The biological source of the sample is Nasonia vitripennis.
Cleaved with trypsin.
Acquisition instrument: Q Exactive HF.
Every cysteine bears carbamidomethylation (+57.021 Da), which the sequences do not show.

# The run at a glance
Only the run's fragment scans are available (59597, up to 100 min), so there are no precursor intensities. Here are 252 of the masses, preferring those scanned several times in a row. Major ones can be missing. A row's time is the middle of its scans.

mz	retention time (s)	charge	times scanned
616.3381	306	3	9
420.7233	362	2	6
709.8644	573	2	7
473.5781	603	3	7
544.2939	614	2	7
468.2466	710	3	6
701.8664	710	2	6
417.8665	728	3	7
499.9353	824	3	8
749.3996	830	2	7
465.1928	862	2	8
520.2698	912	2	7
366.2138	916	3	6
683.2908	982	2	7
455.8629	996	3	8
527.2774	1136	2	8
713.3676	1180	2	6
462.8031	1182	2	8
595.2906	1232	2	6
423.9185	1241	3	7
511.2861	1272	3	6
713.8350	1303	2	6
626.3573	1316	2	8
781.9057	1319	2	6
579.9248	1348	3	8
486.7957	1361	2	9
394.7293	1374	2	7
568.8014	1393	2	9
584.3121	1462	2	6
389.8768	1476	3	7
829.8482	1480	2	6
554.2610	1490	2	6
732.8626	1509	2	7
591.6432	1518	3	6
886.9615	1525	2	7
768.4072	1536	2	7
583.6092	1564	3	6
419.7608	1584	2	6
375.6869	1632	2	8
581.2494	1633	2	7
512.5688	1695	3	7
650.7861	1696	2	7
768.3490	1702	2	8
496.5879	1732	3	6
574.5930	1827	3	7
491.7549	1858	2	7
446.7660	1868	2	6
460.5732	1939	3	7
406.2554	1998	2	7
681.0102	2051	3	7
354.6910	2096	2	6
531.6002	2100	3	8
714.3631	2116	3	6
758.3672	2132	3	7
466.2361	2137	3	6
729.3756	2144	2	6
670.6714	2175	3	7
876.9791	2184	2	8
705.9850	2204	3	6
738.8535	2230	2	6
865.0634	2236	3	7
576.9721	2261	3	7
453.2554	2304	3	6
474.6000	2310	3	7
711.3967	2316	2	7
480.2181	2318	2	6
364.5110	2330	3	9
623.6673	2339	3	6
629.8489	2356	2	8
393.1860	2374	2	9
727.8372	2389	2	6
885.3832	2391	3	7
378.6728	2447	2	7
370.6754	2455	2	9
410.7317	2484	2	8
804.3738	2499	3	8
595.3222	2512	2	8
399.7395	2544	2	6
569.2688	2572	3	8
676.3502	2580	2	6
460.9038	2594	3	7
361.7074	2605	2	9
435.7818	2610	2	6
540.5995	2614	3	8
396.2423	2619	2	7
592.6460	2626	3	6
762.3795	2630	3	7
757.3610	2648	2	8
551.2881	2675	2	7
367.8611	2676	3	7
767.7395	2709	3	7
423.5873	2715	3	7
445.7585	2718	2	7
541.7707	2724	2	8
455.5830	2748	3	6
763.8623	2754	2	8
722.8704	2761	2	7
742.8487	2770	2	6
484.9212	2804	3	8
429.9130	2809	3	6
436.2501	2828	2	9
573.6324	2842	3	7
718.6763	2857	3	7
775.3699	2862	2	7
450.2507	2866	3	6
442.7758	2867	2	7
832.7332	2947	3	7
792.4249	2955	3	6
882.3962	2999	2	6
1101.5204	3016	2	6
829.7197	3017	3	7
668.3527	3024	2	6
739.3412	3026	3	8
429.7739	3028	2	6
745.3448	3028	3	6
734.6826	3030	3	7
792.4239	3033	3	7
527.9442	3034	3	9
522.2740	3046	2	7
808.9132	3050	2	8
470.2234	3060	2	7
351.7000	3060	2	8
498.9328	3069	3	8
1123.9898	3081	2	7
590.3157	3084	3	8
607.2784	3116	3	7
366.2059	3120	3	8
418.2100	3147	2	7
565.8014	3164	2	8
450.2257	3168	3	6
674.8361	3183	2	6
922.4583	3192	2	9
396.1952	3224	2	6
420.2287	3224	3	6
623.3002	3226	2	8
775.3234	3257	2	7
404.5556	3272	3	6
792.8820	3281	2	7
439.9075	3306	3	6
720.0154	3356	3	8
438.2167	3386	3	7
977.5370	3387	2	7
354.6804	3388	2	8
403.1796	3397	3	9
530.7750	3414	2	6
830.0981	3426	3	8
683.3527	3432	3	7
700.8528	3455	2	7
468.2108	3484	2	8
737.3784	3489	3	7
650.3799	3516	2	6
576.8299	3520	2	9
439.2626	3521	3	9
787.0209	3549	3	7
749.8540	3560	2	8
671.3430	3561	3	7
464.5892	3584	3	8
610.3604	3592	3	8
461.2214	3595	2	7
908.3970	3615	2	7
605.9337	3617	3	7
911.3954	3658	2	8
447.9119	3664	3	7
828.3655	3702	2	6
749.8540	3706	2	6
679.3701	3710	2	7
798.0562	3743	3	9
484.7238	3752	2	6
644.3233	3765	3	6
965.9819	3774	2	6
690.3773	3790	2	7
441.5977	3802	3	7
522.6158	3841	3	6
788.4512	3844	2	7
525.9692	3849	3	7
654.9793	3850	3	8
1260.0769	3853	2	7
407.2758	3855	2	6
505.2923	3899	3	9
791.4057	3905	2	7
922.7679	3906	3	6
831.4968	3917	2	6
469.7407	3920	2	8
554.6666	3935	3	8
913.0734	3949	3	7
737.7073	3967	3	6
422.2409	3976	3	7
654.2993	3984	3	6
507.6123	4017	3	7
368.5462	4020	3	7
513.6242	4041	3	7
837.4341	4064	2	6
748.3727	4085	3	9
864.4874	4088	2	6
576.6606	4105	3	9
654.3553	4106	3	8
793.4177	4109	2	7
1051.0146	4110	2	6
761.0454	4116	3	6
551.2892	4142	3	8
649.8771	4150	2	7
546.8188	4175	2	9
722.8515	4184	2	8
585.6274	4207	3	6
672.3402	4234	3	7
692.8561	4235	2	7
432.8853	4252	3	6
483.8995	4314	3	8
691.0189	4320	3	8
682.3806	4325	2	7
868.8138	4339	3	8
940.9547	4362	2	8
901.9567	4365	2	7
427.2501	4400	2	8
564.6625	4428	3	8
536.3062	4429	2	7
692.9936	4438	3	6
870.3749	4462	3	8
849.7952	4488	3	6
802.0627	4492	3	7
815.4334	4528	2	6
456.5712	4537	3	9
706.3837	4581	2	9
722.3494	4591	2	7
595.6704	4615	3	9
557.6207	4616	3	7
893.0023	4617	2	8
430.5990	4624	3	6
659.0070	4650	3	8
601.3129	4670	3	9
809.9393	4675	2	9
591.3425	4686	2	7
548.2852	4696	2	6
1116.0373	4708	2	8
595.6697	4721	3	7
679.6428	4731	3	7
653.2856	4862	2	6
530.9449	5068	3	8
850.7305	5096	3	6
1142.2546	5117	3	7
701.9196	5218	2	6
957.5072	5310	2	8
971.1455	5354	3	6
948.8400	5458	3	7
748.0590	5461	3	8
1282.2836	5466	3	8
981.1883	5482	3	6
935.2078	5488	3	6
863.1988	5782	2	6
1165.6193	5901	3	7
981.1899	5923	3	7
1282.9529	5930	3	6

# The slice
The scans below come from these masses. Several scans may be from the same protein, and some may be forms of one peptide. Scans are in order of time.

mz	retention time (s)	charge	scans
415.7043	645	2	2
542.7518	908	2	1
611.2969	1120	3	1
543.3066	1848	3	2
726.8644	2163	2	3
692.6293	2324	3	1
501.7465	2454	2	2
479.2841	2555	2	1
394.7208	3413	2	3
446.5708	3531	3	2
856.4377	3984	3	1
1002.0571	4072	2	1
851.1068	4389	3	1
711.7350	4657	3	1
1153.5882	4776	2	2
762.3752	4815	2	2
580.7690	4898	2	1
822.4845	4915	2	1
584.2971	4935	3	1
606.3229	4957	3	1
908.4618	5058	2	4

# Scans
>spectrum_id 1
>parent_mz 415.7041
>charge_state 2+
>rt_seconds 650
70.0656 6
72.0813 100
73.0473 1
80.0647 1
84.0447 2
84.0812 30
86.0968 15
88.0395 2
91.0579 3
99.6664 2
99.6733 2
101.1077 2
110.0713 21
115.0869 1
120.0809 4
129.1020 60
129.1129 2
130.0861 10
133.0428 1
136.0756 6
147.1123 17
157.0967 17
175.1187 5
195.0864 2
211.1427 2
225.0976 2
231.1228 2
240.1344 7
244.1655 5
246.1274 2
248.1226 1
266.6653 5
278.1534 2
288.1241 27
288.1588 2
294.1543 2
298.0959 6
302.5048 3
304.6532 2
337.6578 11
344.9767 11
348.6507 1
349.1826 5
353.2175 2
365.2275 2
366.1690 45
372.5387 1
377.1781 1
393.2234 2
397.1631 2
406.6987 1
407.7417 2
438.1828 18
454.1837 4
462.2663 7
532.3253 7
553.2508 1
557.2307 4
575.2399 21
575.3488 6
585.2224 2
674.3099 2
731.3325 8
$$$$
Candidate sequences: {"VGVHCMK": "99%"}
Source protein: Profilin (100114163, A0A7M7G7T1)
Ion assignments:
* 72.0813 = V immonium
* 84.0812 = K-NH3 immonium
* 101.1077 = K immonium
* 110.0713 = H immonium
* 129.1020 = a2+
* 130.0861 = y1-NH3+
* 133.0428 = C(cam) immonium
* 147.1123 = y1+
* 157.0967 = b2+
* 278.1534 = y2+
* 288.1241 = y4++
* 294.1543 = int. GVH
* 298.0959 = int. HC
* 337.6578 = y5++
* 365.2275 = a4+
* 366.1690 = y6++
* 393.2234 = b4+
* 397.1631 = int. VHC
* 406.6987 = p-H2O++
* 438.1828 = y3+
* 454.1837 = int. GVHC
* 553.2508 = b5+
* 557.2307 = y4-H2O+
* 575.2399 = y4+
* 674.3099 = y5+
* 731.3325 = y6+

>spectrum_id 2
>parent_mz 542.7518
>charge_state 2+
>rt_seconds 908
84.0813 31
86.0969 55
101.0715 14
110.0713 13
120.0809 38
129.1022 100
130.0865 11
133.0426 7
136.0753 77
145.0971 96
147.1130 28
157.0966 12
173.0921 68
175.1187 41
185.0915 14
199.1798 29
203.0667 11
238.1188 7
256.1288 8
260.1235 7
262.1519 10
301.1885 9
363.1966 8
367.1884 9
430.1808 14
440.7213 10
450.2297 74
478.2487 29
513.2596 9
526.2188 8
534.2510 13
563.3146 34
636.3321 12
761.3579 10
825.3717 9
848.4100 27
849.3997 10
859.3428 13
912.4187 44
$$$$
Candidate sequences: {"TASDM[+15.9949]ISTSR": "99%"}
Source protein: PCI domain-containing protein (100115111, A0A7M7G9N7)
Ion assignments:
* 86.0969 = L/I immonium
* 145.0971 = a2+
* 173.0921 = b2+
* 175.1187 = y1+
* 203.0667 = int. SD
* 260.1235 = b3+
* 262.1519 = y2+
* 363.1966 = y3+
* 450.2297 = y4+
* 563.3146 = y5+
* 825.3717 = y7+
* 848.4100 = y8-CH4SO+

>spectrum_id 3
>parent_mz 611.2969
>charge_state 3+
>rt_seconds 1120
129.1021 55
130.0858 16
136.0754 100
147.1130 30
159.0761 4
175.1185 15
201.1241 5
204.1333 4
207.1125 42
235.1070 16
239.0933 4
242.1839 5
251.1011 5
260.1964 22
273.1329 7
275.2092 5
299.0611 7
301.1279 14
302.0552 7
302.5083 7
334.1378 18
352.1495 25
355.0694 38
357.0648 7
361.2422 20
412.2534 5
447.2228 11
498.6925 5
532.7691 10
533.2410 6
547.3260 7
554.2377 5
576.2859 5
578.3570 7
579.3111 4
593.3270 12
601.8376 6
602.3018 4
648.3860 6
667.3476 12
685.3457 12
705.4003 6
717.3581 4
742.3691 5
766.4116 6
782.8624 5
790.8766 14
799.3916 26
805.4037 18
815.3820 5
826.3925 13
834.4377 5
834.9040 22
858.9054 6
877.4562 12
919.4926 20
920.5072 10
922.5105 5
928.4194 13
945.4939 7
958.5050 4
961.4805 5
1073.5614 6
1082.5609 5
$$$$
Candidate sequences: {"YANNSNYKNDTMIRK": "98%"}
Source protein: Mago nashi (100120567, A0A7M7GHZ9)
Ion assignments:
* 129.1021 = y1-H2O+
* 130.0858 = y1-NH3+
* 136.0754 = Y immonium
* 147.1130 = y1+
* 207.1125 = a2+
* 235.1070 = b2+
* 648.3860 = y5+
* 685.3457 = y11++
* 742.3691 = y12++
* 790.8766 = y13-NH3++
* 799.3916 = y13++
* 826.3925 = y14-NH3++
* 834.9040 = y14++
* 877.4562 = y7+

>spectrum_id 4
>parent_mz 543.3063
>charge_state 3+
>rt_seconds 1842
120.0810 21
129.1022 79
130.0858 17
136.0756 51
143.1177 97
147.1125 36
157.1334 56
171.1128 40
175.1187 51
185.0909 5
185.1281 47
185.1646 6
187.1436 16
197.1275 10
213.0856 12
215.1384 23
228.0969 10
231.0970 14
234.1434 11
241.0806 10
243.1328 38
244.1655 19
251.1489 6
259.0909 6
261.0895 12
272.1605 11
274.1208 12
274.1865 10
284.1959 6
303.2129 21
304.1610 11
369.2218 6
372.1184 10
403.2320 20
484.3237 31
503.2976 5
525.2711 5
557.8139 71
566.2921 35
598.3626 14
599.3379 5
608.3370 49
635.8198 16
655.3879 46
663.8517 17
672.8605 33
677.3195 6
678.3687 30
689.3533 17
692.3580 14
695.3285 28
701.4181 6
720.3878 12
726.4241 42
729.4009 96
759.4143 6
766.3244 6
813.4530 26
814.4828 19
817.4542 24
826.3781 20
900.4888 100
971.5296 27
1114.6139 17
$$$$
Candidate sequences: {"AVLETPSIKADAEKR": "99%"}
Source protein: PCI domain-containing protein (100115111, A0A7M7G9N7)
Ion assignments:
* 143.1177 = a2+
* 171.1128 = b2+
* 175.1187 = y1+
* 284.1959 = b3+
* 303.2129 = y2+
* 503.2976 = y4+
* 557.8139 = y10++
* 599.3379 = y11-H2O++
* 608.3370 = y11++
* 663.8517 = y12-H2O++
* 672.8605 = y12++
* 689.3533 = y6+
* 720.3878 = y13-H2O++
* 729.4009 = y13++
* 817.4542 = y7+
* 1114.6139 = y10+

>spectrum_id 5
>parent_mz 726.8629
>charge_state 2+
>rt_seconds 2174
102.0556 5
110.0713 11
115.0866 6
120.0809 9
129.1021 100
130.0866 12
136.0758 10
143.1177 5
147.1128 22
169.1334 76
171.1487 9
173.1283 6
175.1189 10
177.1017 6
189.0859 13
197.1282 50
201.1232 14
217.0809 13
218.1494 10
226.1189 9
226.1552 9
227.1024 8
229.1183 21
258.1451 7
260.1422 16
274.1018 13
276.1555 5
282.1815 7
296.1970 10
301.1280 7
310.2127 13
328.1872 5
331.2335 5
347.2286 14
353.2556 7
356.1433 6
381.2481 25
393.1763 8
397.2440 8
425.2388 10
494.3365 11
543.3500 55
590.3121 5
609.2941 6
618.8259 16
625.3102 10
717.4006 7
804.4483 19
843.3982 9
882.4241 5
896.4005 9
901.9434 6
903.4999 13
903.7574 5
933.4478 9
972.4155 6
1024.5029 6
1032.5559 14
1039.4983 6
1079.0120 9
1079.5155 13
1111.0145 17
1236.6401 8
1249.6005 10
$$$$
Candidate sequences: {"SEGFEVSKEELAK": "99%"}
Source protein: Profilin (100114163, A0A7M7G7T1)
Ion assignments:
* 102.0556 = E immonium
* 120.0809 = F immonium
* 129.1021 = y1-H2O+
* 130.0866 = y1-NH3+
* 147.1128 = y1+
* 189.0859 = a2+
* 201.1232 = y2-NH3+
* 217.0809 = b2+
* 218.1494 = y2+
* 274.1018 = b3+
* 331.2335 = y3+
* 590.3121 = y10++
* 609.2941 = b11-H2O++
* 618.8259 = y11++
* 804.4483 = y7+
* 903.4999 = y8+
* 1032.5559 = y9+
* 1236.6401 = y11+

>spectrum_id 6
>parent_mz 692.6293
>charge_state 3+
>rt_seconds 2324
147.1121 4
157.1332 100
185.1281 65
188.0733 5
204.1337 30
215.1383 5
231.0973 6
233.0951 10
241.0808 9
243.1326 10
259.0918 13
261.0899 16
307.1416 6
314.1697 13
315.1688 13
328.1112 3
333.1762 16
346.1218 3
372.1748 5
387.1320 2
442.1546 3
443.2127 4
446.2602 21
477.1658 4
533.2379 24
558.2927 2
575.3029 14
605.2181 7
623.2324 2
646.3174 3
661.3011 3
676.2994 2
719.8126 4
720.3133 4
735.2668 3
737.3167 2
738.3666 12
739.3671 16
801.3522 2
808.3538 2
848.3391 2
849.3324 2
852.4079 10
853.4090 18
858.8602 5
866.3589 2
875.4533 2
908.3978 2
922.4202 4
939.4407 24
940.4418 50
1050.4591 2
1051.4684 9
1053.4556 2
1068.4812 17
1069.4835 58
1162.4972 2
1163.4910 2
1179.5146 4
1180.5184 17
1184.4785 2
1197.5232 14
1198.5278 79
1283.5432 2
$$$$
Candidate sequences: {"MEVDYSSNCDTKIPECK": "90%"}
Source protein: PCI domain-containing protein (100115111, A0A7M7G9N7)
Ion assignments:
* 147.1121 = y1+
* 233.0951 = a2+
* 261.0899 = b2+
* 307.1416 = y2+
* 533.2379 = y4+
* 646.3174 = y5+
* 676.2994 = y11++
* 719.8126 = y12++
* 720.3133 = y12++ isotope
* 801.3522 = y13++
* 858.8602 = y14++
* 875.4533 = y7+
* 908.3978 = y15++
Apparently also in the isolation window: ALEESNYELEGK (2+), giving b2+ 185.1281, y2+ 204.1337, b3+ 314.1697, y3+ 333.1762, b4+ 443.2127, y4+ 446.2602, y5+ 575.3029, y6+ 738.3666, y7+ 852.4079, y8+ 939.4407, y9+ 1068.4812, y10+ 1197.5232

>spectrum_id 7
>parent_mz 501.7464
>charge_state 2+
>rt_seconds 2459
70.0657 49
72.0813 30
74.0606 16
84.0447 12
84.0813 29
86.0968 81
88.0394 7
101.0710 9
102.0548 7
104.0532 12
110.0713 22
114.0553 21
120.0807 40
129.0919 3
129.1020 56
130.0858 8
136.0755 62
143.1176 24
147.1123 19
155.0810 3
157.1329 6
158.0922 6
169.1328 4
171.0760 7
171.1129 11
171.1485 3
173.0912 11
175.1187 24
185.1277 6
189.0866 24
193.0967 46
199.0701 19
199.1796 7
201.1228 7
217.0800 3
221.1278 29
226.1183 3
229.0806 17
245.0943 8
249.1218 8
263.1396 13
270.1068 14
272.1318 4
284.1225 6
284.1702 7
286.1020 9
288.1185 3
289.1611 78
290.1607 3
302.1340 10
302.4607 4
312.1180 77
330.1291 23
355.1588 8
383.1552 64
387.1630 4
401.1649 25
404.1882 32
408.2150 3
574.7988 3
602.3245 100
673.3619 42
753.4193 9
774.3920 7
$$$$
Candidate sequences: {"[+42.0106]-ADTAVVDGGR": "99%"}
Source protein: PCI domain-containing protein (100115111, A0A7M7G9N7)
Ion assignments:
* 72.0813 = V immonium
* 74.0606 = T immonium
* 88.0394 = D immonium
* 114.0553 = b1+
* 143.1176 = int. AV-CO
* 155.0810 = int. TA-H2O
* 158.0922 = y1-NH3+
* 171.1129 = int. AV
* 173.0912 = int. TA
* 175.1187 = y1+
* 189.0866 = int. DT-CO
* 199.0701 = int. DT-H2O
* 217.0800 = int. DT
* 229.0806 = b2+
* 270.1068 = int. DTA-H2O
* 272.1318 = y3-NH3+
* 288.1185 = int. DTA
* 289.1611 = y3+
* 302.1340 = a3+
* 312.1180 = b3-H2O+
* 330.1291 = b3+
* 383.1552 = b4-H2O+
* 387.1630 = y4-NH3+
* 401.1649 = b4+
* 404.1882 = y4+
* 602.3245 = y6+
* 673.3619 = y7+

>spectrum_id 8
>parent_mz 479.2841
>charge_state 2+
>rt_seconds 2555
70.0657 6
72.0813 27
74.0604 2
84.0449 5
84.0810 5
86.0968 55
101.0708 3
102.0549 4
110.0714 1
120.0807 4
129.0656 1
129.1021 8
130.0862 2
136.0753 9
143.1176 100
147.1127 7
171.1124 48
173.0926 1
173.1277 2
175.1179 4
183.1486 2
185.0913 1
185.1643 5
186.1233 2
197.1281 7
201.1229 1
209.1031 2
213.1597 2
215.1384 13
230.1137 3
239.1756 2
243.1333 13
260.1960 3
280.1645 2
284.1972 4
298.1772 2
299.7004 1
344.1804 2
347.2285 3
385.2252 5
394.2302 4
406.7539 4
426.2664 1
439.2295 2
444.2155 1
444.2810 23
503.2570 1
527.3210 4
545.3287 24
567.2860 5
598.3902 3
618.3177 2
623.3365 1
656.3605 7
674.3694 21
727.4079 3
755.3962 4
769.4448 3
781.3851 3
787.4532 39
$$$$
Compared with scan 4, the neutral mass is about 670.34 Da lighter. Shared peaks include that scan's b2+ and b3+. Moved by the same mass, divided by the ion's charge: that scan's y7+ to 147.1127 (y1+ here), y10+ to 444.2810 (y4+ here), y13++ to 394.2302 (y7++ here).
Candidate sequences: {"AVLETPSIK": "99%"}
Source protein: PCI domain-containing protein (100115111, A0A7M7G9N7)
Ion assignments:
* 70.0657 = P immonium
* 72.0813 = V immonium
* 74.0604 = T immonium
* 84.0449 = E-H2O immonium
* 84.0810 = K-NH3 immonium
* 86.0968 = L/I immonium
* 102.0549 = E immonium
* 129.1021 = y1-H2O+
* 130.0862 = y1-NH3+
* 143.1176 = a2+
* 147.1127 = y1+
* 171.1124 = b2+
* 173.1277 = int. SI-CO
* 185.0913 = int. PS
* 185.1643 = int. VL-CO
* 201.1229 = int. SI
* 213.1597 = int. VL
* 215.1384 = int. LE-CO
* 243.1333 = int. LE
* 260.1960 = y2+
* 280.1645 = int. PSI-H2O
* 284.1972 = b3+
* 298.1772 = int. PSI
* 344.1804 = int. LET
* 347.2285 = y3+
* 385.2252 = y7-H2O++
* 394.2302 = y7++
* 426.2664 = y4-H2O+
* 444.2810 = y4+
* 527.3210 = y5-H2O+
* 545.3287 = y5+
* 656.3605 = y6-H2O+
* 674.3694 = y6+
* 769.4448 = y7-H2O+
* 787.4532 = y7+

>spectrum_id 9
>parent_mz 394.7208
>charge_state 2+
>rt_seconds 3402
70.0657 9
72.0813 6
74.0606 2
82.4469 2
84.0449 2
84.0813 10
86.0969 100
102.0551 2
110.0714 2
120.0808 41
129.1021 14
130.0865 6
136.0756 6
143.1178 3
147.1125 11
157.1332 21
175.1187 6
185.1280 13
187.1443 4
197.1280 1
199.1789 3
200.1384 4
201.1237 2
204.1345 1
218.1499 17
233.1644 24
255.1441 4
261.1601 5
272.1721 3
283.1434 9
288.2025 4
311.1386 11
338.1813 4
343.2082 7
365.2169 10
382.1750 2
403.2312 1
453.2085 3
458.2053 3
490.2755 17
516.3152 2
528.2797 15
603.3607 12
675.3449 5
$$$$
Candidate sequences: none found

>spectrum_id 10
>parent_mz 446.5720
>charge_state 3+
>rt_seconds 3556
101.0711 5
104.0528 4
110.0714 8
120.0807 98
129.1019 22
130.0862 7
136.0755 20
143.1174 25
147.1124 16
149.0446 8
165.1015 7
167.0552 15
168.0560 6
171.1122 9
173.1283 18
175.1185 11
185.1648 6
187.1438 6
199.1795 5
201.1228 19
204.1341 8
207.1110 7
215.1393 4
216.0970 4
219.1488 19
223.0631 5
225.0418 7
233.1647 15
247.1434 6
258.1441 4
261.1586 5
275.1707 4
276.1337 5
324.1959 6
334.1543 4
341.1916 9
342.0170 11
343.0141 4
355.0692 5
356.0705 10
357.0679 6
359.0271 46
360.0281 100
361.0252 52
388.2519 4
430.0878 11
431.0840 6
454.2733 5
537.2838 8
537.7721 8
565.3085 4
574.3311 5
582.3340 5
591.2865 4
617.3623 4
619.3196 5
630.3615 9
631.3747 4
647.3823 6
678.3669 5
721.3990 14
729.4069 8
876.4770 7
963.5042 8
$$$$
Candidate sequences: {"VFQSFFQLHGK": "99%"}
Source protein: FACT complex subunit SSRP1 (A0A7M7PY79)
Ion assignments:
* 101.0711 = Q immonium
* 110.0714 = H immonium
* 120.0807 = F immonium
* 129.1019 = y1-H2O+
* 130.0862 = y1-NH3+
* 147.1124 = y1+
* 204.1341 = y2+
* 219.1488 = a2+
* 247.1434 = b2+
* 341.1916 = y3+
* 454.2733 = y4+
* 537.2838 = y9-H2O++
* 537.7721 = y9-NH3++
* 565.3085 = y5-NH3+
* 582.3340 = y5+
* 591.2865 = b5-H2O+
* 729.4069 = y6+
* 876.4770 = y7+
* 963.5042 = y8+

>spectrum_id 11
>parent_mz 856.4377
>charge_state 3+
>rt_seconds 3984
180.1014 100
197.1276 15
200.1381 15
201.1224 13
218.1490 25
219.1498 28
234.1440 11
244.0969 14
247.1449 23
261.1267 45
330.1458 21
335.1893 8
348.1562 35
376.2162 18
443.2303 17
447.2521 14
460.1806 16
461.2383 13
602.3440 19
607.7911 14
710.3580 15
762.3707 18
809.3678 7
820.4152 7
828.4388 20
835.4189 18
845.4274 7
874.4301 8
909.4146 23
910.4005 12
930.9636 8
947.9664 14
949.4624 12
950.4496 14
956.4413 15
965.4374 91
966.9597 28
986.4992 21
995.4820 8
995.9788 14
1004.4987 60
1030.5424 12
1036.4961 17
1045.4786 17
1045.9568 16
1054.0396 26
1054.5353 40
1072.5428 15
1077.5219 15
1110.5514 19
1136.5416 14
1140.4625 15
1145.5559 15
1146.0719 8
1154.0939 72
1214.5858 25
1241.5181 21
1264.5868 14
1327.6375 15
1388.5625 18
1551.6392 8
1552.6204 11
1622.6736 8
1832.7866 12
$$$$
Candidate sequences: {"LM[+15.9949]SLVNNTTHLIHQEEMLASAKA": "99%"}
Source protein: PCI domain-containing protein (100115111, A0A7M7G9N7)
Ion assignments:
* 180.1014 = y4-NH3++
* 197.1276 = b2-CH4SO+
* 200.1381 = y2-H2O+
* 201.1224 = y2-NH3+
* 218.1490 = y2+
* 261.1267 = b2+
* 330.1458 = b3-H2O+
* 348.1562 = b3+
* 376.2162 = y4+
* 443.2303 = b4-H2O+
* 447.2521 = y5+
* 461.2383 = b4+
* 607.7911 = y11++
* 820.4152 = y8+
* 874.4301 = b15++
* 949.4624 = y9+
* 995.4820 = b17-H2O++
* 995.9788 = b17-NH3++
* 1004.4987 = b17++
* 1054.0396 = y19++
* 1054.5353 = y19++ isotope
* 1077.5219 = y10+
* 1145.5559 = y21-NH3++
* 1154.0939 = y21++
* 1214.5858 = y11+

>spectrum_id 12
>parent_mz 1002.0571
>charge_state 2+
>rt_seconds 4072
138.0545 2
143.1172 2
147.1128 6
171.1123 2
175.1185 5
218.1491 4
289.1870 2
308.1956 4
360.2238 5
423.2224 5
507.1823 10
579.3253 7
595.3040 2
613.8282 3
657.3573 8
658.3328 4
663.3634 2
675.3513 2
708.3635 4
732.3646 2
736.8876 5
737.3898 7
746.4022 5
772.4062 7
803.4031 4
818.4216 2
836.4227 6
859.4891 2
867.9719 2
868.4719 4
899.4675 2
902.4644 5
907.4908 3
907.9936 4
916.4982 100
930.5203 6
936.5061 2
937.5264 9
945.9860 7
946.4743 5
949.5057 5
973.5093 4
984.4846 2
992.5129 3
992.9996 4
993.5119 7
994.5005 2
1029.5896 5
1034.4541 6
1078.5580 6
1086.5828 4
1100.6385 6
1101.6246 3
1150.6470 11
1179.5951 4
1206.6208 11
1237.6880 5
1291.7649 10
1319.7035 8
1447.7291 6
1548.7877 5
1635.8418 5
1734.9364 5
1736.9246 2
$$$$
Candidate sequences: no peptide assigned

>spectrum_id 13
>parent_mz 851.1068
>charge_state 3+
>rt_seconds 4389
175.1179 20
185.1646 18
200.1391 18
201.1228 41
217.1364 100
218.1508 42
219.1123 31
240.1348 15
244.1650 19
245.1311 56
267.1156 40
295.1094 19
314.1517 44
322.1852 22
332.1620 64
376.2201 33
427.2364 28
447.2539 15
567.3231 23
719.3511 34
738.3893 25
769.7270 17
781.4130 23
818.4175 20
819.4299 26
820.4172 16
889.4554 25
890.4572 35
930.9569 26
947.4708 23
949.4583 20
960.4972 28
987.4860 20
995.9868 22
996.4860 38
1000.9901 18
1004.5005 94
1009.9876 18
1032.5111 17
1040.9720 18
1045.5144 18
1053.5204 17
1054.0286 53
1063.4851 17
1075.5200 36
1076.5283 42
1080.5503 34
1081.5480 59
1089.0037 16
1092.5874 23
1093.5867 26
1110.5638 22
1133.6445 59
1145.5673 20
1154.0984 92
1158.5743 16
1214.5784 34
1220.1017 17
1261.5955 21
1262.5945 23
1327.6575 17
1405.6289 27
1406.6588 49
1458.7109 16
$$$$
Relative to scan 11, the neutral mass is about 15.99 Da lighter. The peaks in common include that scan's y2+, y4+, y5+, y8+, y9+, y11+, y19++ and y21++. Shifted by that mass, divided by the ion's charge: scan 11's b2+ to 245.1311, b3+ to 332.1620, b17++ to 996.4860.
Candidate sequences: {"LMSLVNNTTHLIHQEEMLASAKA": "99%"}
Source protein: PCI domain-containing protein (100115111, A0A7M7G9N7)
Ion assignments:
* 200.1391 = y2-H2O+
* 201.1228 = y2-NH3+
* 217.1364 = a2+
* 218.1508 = y2+
* 245.1311 = b2+
* 314.1517 = b3-H2O+
* 332.1620 = b3+
* 376.2201 = y4+
* 427.2364 = b4-H2O+
* 447.2539 = y5+
* 769.7270 = y21+++
* 820.4172 = y8+
* 890.4572 = y16++
* 930.9569 = b16++
* 947.4708 = y17++
* 949.4583 = y9+
* 987.4860 = b17-H2O++
* 995.9868 = y18-NH3++
* 996.4860 = b17++
* 1004.5005 = y18++
* 1045.5144 = y19-NH3++
* 1054.0286 = y19++
* 1110.5638 = y20++
* 1145.5673 = y21-NH3++
* 1154.0984 = y21++
* 1158.5743 = b21-H2O++
* 1214.5784 = y11+
* 1327.6575 = y12+
Apparently also in the isolation window: YMGSWDAAVNSLEEK (2+), giving b2+ 295.1094, y6+ 719.3511, y7+ 818.4175, y8+ 889.4554, y9+ 960.4972, y10+ 1075.5200, y11+ 1261.5955

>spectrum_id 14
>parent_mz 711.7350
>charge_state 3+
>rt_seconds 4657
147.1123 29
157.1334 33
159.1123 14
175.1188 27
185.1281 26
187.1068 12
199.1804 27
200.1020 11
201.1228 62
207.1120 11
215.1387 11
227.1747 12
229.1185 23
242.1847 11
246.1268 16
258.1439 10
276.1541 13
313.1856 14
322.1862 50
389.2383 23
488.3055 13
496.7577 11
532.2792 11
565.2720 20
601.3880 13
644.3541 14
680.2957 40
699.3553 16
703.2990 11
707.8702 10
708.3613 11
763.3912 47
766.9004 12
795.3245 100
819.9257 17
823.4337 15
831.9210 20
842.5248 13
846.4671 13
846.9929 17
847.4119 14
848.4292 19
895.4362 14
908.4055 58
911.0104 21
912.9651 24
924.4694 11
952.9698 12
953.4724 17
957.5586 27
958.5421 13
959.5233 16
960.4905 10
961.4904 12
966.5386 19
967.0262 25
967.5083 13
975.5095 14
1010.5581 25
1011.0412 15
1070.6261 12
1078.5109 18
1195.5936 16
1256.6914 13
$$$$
Candidate sequences: {"LAQEGKLHDALDQLLVLEK": "99%"}
Source protein: PCI domain-containing protein (100115111, A0A7M7G9N7)
Ion assignments:
* 147.1123 = y1+
* 157.1334 = a2+
* 185.1281 = b2+
* 258.1439 = y2-H2O+
* 276.1541 = y2+
* 313.1856 = b3+
* 389.2383 = y3+
* 488.3055 = y4+
* 496.7577 = b9++
* 532.2792 = b10++
* 601.3880 = y5+
* 766.9004 = b14++
* 823.4337 = b15++
* 842.5248 = y7+
* 911.0104 = y16++
* 957.5586 = y8+
* 966.5386 = y17-NH3++
* 1010.5581 = y18++
* 1070.6261 = y9+
* 1256.6914 = y11+

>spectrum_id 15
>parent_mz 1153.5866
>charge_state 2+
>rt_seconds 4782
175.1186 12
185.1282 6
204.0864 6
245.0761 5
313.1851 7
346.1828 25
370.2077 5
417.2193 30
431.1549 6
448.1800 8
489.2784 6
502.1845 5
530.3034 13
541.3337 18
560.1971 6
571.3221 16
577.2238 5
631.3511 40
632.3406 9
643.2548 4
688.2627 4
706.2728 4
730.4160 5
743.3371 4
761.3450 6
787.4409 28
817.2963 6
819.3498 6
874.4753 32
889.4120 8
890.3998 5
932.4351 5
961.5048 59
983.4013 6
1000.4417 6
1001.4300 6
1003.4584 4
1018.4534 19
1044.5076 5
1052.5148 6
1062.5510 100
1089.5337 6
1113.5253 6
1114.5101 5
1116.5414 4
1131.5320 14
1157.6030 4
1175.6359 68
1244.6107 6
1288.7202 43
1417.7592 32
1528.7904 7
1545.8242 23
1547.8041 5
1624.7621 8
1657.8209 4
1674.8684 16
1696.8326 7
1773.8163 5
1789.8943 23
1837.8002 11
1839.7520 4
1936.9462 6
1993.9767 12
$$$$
Candidate sequences: {"LAQGFDEQELLTSSGVTLAGNR": "99%"}
Source protein: Profilin (100114163, A0A7M7G7T1)
Ion assignments:
* 175.1186 = y1+
* 185.1282 = b2+
* 245.0761 = int. DE
* 313.1851 = b3+
* 346.1828 = y3+
* 370.2077 = b4+
* 417.2193 = y4+
* 448.1800 = int. QGFD
* 530.3034 = y5+
* 631.3511 = y6+
* 730.4160 = y7+
* 743.3371 = b7-H2O+
* 761.3450 = b7+
* 787.4409 = y8+
* 874.4753 = y9+
* 889.4120 = b8+
* 961.5048 = y10+
* 1000.4417 = b9-H2O+
* 1018.4534 = b9+
* 1052.5148 = y20-H2O++
* 1062.5510 = y11+
* 1113.5253 = b10-H2O+
* 1114.5101 = b10-NH3+
* 1131.5320 = b10+
* 1175.6359 = y12+
* 1244.6107 = b11+
* 1288.7202 = y13+
* 1417.7592 = y14+
* 1528.7904 = y15-NH3+
* 1545.8242 = y15+
* 1674.8684 = y16+
* 1789.8943 = y17+
* 1936.9462 = y18+
* 1993.9767 = y19+

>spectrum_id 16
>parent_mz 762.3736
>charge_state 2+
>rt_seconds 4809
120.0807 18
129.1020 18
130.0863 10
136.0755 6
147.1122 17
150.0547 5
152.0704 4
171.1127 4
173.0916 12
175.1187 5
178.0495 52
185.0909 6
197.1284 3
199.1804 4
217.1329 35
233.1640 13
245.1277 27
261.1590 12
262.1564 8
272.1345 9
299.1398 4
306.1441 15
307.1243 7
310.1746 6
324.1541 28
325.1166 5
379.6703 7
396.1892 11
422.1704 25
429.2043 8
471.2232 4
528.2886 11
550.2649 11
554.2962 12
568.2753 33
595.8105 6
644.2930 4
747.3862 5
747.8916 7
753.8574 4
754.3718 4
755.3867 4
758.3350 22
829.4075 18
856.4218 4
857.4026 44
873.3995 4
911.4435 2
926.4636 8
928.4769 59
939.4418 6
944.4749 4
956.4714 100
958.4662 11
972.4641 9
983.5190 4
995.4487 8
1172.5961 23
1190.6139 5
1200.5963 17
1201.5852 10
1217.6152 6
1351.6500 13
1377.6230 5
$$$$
Candidate sequences: no peptide assigned

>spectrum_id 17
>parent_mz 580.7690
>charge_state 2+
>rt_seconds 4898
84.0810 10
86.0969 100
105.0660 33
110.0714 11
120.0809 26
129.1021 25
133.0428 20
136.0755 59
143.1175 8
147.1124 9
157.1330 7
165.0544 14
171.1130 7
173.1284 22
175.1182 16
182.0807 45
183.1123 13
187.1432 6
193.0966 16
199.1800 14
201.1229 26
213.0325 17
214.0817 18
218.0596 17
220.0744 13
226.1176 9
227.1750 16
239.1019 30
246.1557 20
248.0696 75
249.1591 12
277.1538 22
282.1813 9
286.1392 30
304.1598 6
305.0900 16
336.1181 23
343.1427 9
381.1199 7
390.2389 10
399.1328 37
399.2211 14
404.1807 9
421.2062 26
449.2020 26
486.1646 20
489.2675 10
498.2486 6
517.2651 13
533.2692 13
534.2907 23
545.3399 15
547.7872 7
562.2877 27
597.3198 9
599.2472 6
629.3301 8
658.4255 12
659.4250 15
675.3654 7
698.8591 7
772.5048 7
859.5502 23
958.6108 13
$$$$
Candidate sequences: {"LGDYLLSCGY": "99%"}
Source protein: Profilin (100114163, A0A7M7G7T1)
Ion assignments:
* 86.0969 = L/I immonium
* 133.0428 = C(cam) immonium
* 136.0755 = Y immonium
* 143.1175 = a2+
* 171.1130 = b2+
* 182.0807 = y1+
* 239.1019 = y2+
* 286.1392 = b3+
* 305.0900 = int. SCG
* 336.1181 = int. GDY
* 381.1199 = y3-H2O+
* 390.2389 = int. YLL
* 399.1328 = y3+
* 421.2062 = a4+
* 449.2020 = b4+
* 486.1646 = y4+
* 534.2907 = a5+
* 562.2877 = b5+
* 599.2472 = y5+
* 675.3654 = b6+

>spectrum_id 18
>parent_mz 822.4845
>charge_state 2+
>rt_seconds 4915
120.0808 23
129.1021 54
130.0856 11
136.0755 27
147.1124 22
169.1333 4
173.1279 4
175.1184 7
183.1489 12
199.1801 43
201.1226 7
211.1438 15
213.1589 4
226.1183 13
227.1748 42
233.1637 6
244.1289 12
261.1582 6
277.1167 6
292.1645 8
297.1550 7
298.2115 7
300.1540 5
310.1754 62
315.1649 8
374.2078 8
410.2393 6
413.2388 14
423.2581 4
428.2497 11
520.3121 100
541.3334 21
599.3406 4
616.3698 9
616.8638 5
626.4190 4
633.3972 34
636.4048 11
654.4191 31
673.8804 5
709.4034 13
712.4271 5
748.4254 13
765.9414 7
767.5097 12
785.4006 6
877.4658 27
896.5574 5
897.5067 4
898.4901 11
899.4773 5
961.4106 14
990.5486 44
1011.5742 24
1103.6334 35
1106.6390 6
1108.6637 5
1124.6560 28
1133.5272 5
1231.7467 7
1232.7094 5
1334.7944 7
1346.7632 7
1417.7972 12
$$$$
Candidate sequences: {"LLADKLLEDIPIYK": "99%"}
Source protein: PCI domain-containing protein (100115111, A0A7M7G9N7)
Ion assignments:
* 129.1021 = y1-H2O+
* 130.0856 = y1-NH3+
* 136.0755 = Y immonium
* 147.1124 = y1+
* 183.1489 = int. IP-CO
* 199.1801 = a2+
* 211.1438 = int. IP
* 227.1748 = b2+
* 244.1289 = int. DK
* 292.1645 = y2-H2O+
* 298.2115 = b3+
* 300.1540 = int. LAD
* 310.1754 = y2+
* 315.1649 = int. ADK
* 374.2078 = int. PIY
* 413.2388 = b4+
* 423.2581 = y3+
* 428.2497 = int. LADK
* 520.3121 = y4+
* 541.3334 = b5+
* 616.3698 = y10++
* 626.4190 = a6+
* 633.3972 = y5+
* 636.4048 = b6-H2O+
* 654.4191 = b6+
* 673.8804 = y11++
* 709.4034 = y12++
* 748.4254 = y6+
* 765.9414 = y13++
* 767.5097 = b7+
* 877.4658 = y7+
* 990.5486 = y8+
* 1011.5742 = b9+
* 1103.6334 = y9+
* 1106.6390 = b10-H2O+
* 1124.6560 = b10+
* 1334.7944 = b12+
* 1346.7632 = y11+
* 1417.7972 = y12+

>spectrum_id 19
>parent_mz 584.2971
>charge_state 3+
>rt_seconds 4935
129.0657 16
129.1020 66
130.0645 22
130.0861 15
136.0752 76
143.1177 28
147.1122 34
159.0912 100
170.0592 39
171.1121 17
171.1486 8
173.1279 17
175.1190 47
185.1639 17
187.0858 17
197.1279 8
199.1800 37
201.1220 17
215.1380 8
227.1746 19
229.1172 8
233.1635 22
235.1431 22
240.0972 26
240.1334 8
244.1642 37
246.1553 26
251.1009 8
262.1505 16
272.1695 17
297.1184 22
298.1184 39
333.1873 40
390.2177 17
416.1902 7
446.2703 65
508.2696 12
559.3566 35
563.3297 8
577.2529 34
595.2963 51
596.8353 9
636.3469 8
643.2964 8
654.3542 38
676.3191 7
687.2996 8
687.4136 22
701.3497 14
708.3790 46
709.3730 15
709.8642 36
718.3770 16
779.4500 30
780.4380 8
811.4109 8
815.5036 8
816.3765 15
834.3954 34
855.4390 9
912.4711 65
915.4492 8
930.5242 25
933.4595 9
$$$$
Candidate sequences: {"[+42.0106]-SWQDYVDKQLLASR": "99%"}
Source protein: Profilin (100114163, A0A7M7G7T1)
Ion assignments:
* 136.0752 = Y immonium
* 159.0912 = W immonium
* 175.1190 = y1+
* 262.1505 = y2+
* 298.1184 = b2-H2O+
* 333.1873 = y3+
* 416.1902 = a3+
* 446.2703 = y4+
* 559.3566 = y5+
* 596.8353 = y10++
* 654.3542 = y11++
* 687.4136 = y6+
* 709.3730 = y12-H2O++
* 718.3770 = y12++
* 811.4109 = y13++
* 815.5036 = y7+
* 930.5242 = y8+

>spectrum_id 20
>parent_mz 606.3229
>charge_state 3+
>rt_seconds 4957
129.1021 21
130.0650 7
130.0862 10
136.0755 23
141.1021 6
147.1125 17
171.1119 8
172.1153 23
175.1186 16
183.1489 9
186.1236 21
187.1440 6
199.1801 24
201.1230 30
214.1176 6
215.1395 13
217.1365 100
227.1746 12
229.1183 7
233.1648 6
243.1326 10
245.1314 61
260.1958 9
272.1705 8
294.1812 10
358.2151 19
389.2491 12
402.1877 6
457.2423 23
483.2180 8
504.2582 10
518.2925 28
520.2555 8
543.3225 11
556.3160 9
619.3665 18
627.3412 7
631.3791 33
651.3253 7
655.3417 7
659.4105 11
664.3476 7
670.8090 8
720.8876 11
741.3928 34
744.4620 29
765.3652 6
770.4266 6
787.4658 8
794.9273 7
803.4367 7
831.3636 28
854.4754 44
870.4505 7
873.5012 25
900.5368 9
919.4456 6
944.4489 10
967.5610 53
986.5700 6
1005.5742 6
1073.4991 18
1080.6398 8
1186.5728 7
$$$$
Candidate sequences: {"TPDRETMIELIETLR": "99%"}
Source protein: PCI domain-containing protein (100115111, A0A7M7G9N7)
Ion assignments:
* 171.1119 = a2+
* 175.1186 = y1+
* 186.1236 = y3-H2O++
* 389.2491 = y3+
* 518.2925 = y4+
* 631.3791 = y5+
* 744.4620 = y6+
* 831.3636 = b7+
* 873.5012 = y7+
* 944.4489 = b8+
* 1073.4991 = b9+
* 1186.5728 = b10+
Apparently also in the isolation window: MLLLNAVYFK (2+), giving y1+ 147.1125, b2+ 245.1314, y2+ 294.1812, b3+ 358.2151, y3+ 457.2423, y6+ 741.3928, y7+ 854.4754, y8+ 967.5610, y9+ 1080.6398

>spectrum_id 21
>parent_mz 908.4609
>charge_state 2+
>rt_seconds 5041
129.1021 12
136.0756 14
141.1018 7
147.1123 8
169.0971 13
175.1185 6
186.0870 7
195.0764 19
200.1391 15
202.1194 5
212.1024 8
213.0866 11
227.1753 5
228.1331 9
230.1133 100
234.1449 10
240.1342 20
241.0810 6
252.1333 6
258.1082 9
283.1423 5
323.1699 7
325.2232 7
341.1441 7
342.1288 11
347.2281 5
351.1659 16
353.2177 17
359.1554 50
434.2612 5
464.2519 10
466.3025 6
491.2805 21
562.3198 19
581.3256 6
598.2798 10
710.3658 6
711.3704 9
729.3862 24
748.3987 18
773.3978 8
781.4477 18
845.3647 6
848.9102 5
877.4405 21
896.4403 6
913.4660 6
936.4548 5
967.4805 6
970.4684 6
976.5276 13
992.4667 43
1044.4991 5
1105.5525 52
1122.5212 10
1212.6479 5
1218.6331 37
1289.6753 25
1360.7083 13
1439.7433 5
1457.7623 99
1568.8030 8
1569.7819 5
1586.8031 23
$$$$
Candidate sequences: {"TQEPAALLDEWAGSLSK": "99%"}
Source protein: PCI domain-containing protein (100115111, A0A7M7G9N7)
Ion assignments:
* 129.1021 = y1-H2O+
* 141.1018 = int. PA-CO
* 147.1123 = y1+
* 169.0971 = int. PA
* 202.1194 = a2+
* 212.1024 = b2-H2O+
* 213.0866 = b2-NH3+
* 227.1753 = int. LL
* 230.1133 = b2+
* 234.1449 = y2+
* 240.1342 = int. PAA
* 258.1082 = int. QE
* 341.1441 = b3-H2O+
* 342.1288 = b3-NH3+
* 347.2281 = y3+
* 353.2177 = int. PAAL
* 359.1554 = b3+
* 434.2612 = y4+
* 466.3025 = int. PAALL
* 491.2805 = y5+
* 562.3198 = y6+
* 581.3256 = int. PAALLD
* 598.2798 = b6+
* 711.3704 = b7+
* 729.3862 = y14++
* 748.3987 = y7+
* 877.4405 = y8+
* 992.4667 = y9+
* 1105.5525 = y10+
* 1218.6331 = y11+
* 1289.6753 = y12+
* 1360.7083 = y13+
* 1439.7433 = y14-H2O+
* 1457.7623 = y14+
* 1568.8030 = y15-H2O+
* 1569.7819 = y15-NH3+
* 1586.8031 = y15+

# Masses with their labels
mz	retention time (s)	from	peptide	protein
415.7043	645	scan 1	VGVHCMK	Profilin (A0A7M7G7T1)
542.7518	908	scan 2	TASDM[+15.9949]ISTSR	PCI domain-containing protein (A0A7M7G9N7)
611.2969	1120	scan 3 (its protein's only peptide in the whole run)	YANNSNYKNDTMIRK	Mago nashi (A0A7M7GHZ9) (rests on one peptide)
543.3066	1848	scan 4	AVLETPSIKADAEKR	PCI domain-containing protein (A0A7M7G9N7)
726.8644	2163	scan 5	SEGFEVSKEELAK	Profilin (A0A7M7G7T1)
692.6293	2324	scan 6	MEVDYSSNCDTKIPECK	PCI domain-containing protein (A0A7M7G9N7)
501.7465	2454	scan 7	[+42.0106]-ADTAVVDGGR	PCI domain-containing protein (A0A7M7G9N7)
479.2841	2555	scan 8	AVLETPSIK	PCI domain-containing protein (A0A7M7G9N7)
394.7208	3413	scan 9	not assigned	-
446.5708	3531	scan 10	VFQSFFQLHGK	FACT complex subunit SSRP1 (A0A7M7PY79)
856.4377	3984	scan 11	LM[+15.9949]SLVNNTTHLIHQEEMLASAKA	PCI domain-containing protein (A0A7M7G9N7)
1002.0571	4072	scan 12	not assigned	-
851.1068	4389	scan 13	LMSLVNNTTHLIHQEEMLASAKA	PCI domain-containing protein (A0A7M7G9N7)
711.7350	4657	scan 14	LAQEGKLHDALDQLLVLEK	PCI domain-containing protein (A0A7M7G9N7)
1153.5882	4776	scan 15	LAQGFDEQELLTSSGVTLAGNR	Profilin (A0A7M7G7T1)
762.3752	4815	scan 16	not assigned	-
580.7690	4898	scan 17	LGDYLLSCGY	Profilin (A0A7M7G7T1)
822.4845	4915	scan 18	LLADKLLEDIPIYK	PCI domain-containing protein (A0A7M7G9N7)
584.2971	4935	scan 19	[+42.0106]-SWQDYVDKQLLASR	Profilin (A0A7M7G7T1)
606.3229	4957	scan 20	TPDRETMIELIETLR	PCI domain-containing protein (A0A7M7G9N7)
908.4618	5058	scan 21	TQEPAALLDEWAGSLSK	PCI domain-containing protein (A0A7M7G9N7)

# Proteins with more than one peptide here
- Scans 1, 5, 15, 17 and 19: 5 peptides of Profilin (100114163, A0A7M7G7T1). These scans cover residues 2-15, 33-67, 85-91 and 117-126 of its 126 residues.
- Scans 2, 4, 6, 7, 8, 11, 13, 14, 18, 20 and 21: 10 peptides of PCI domain-containing protein (100115111, A0A7M7G9N7). These scans cover residues 2-11, 15-31, 33-51, 55-64, 114-128, 251-265, 292-305 and 414-453 of its 453 residues.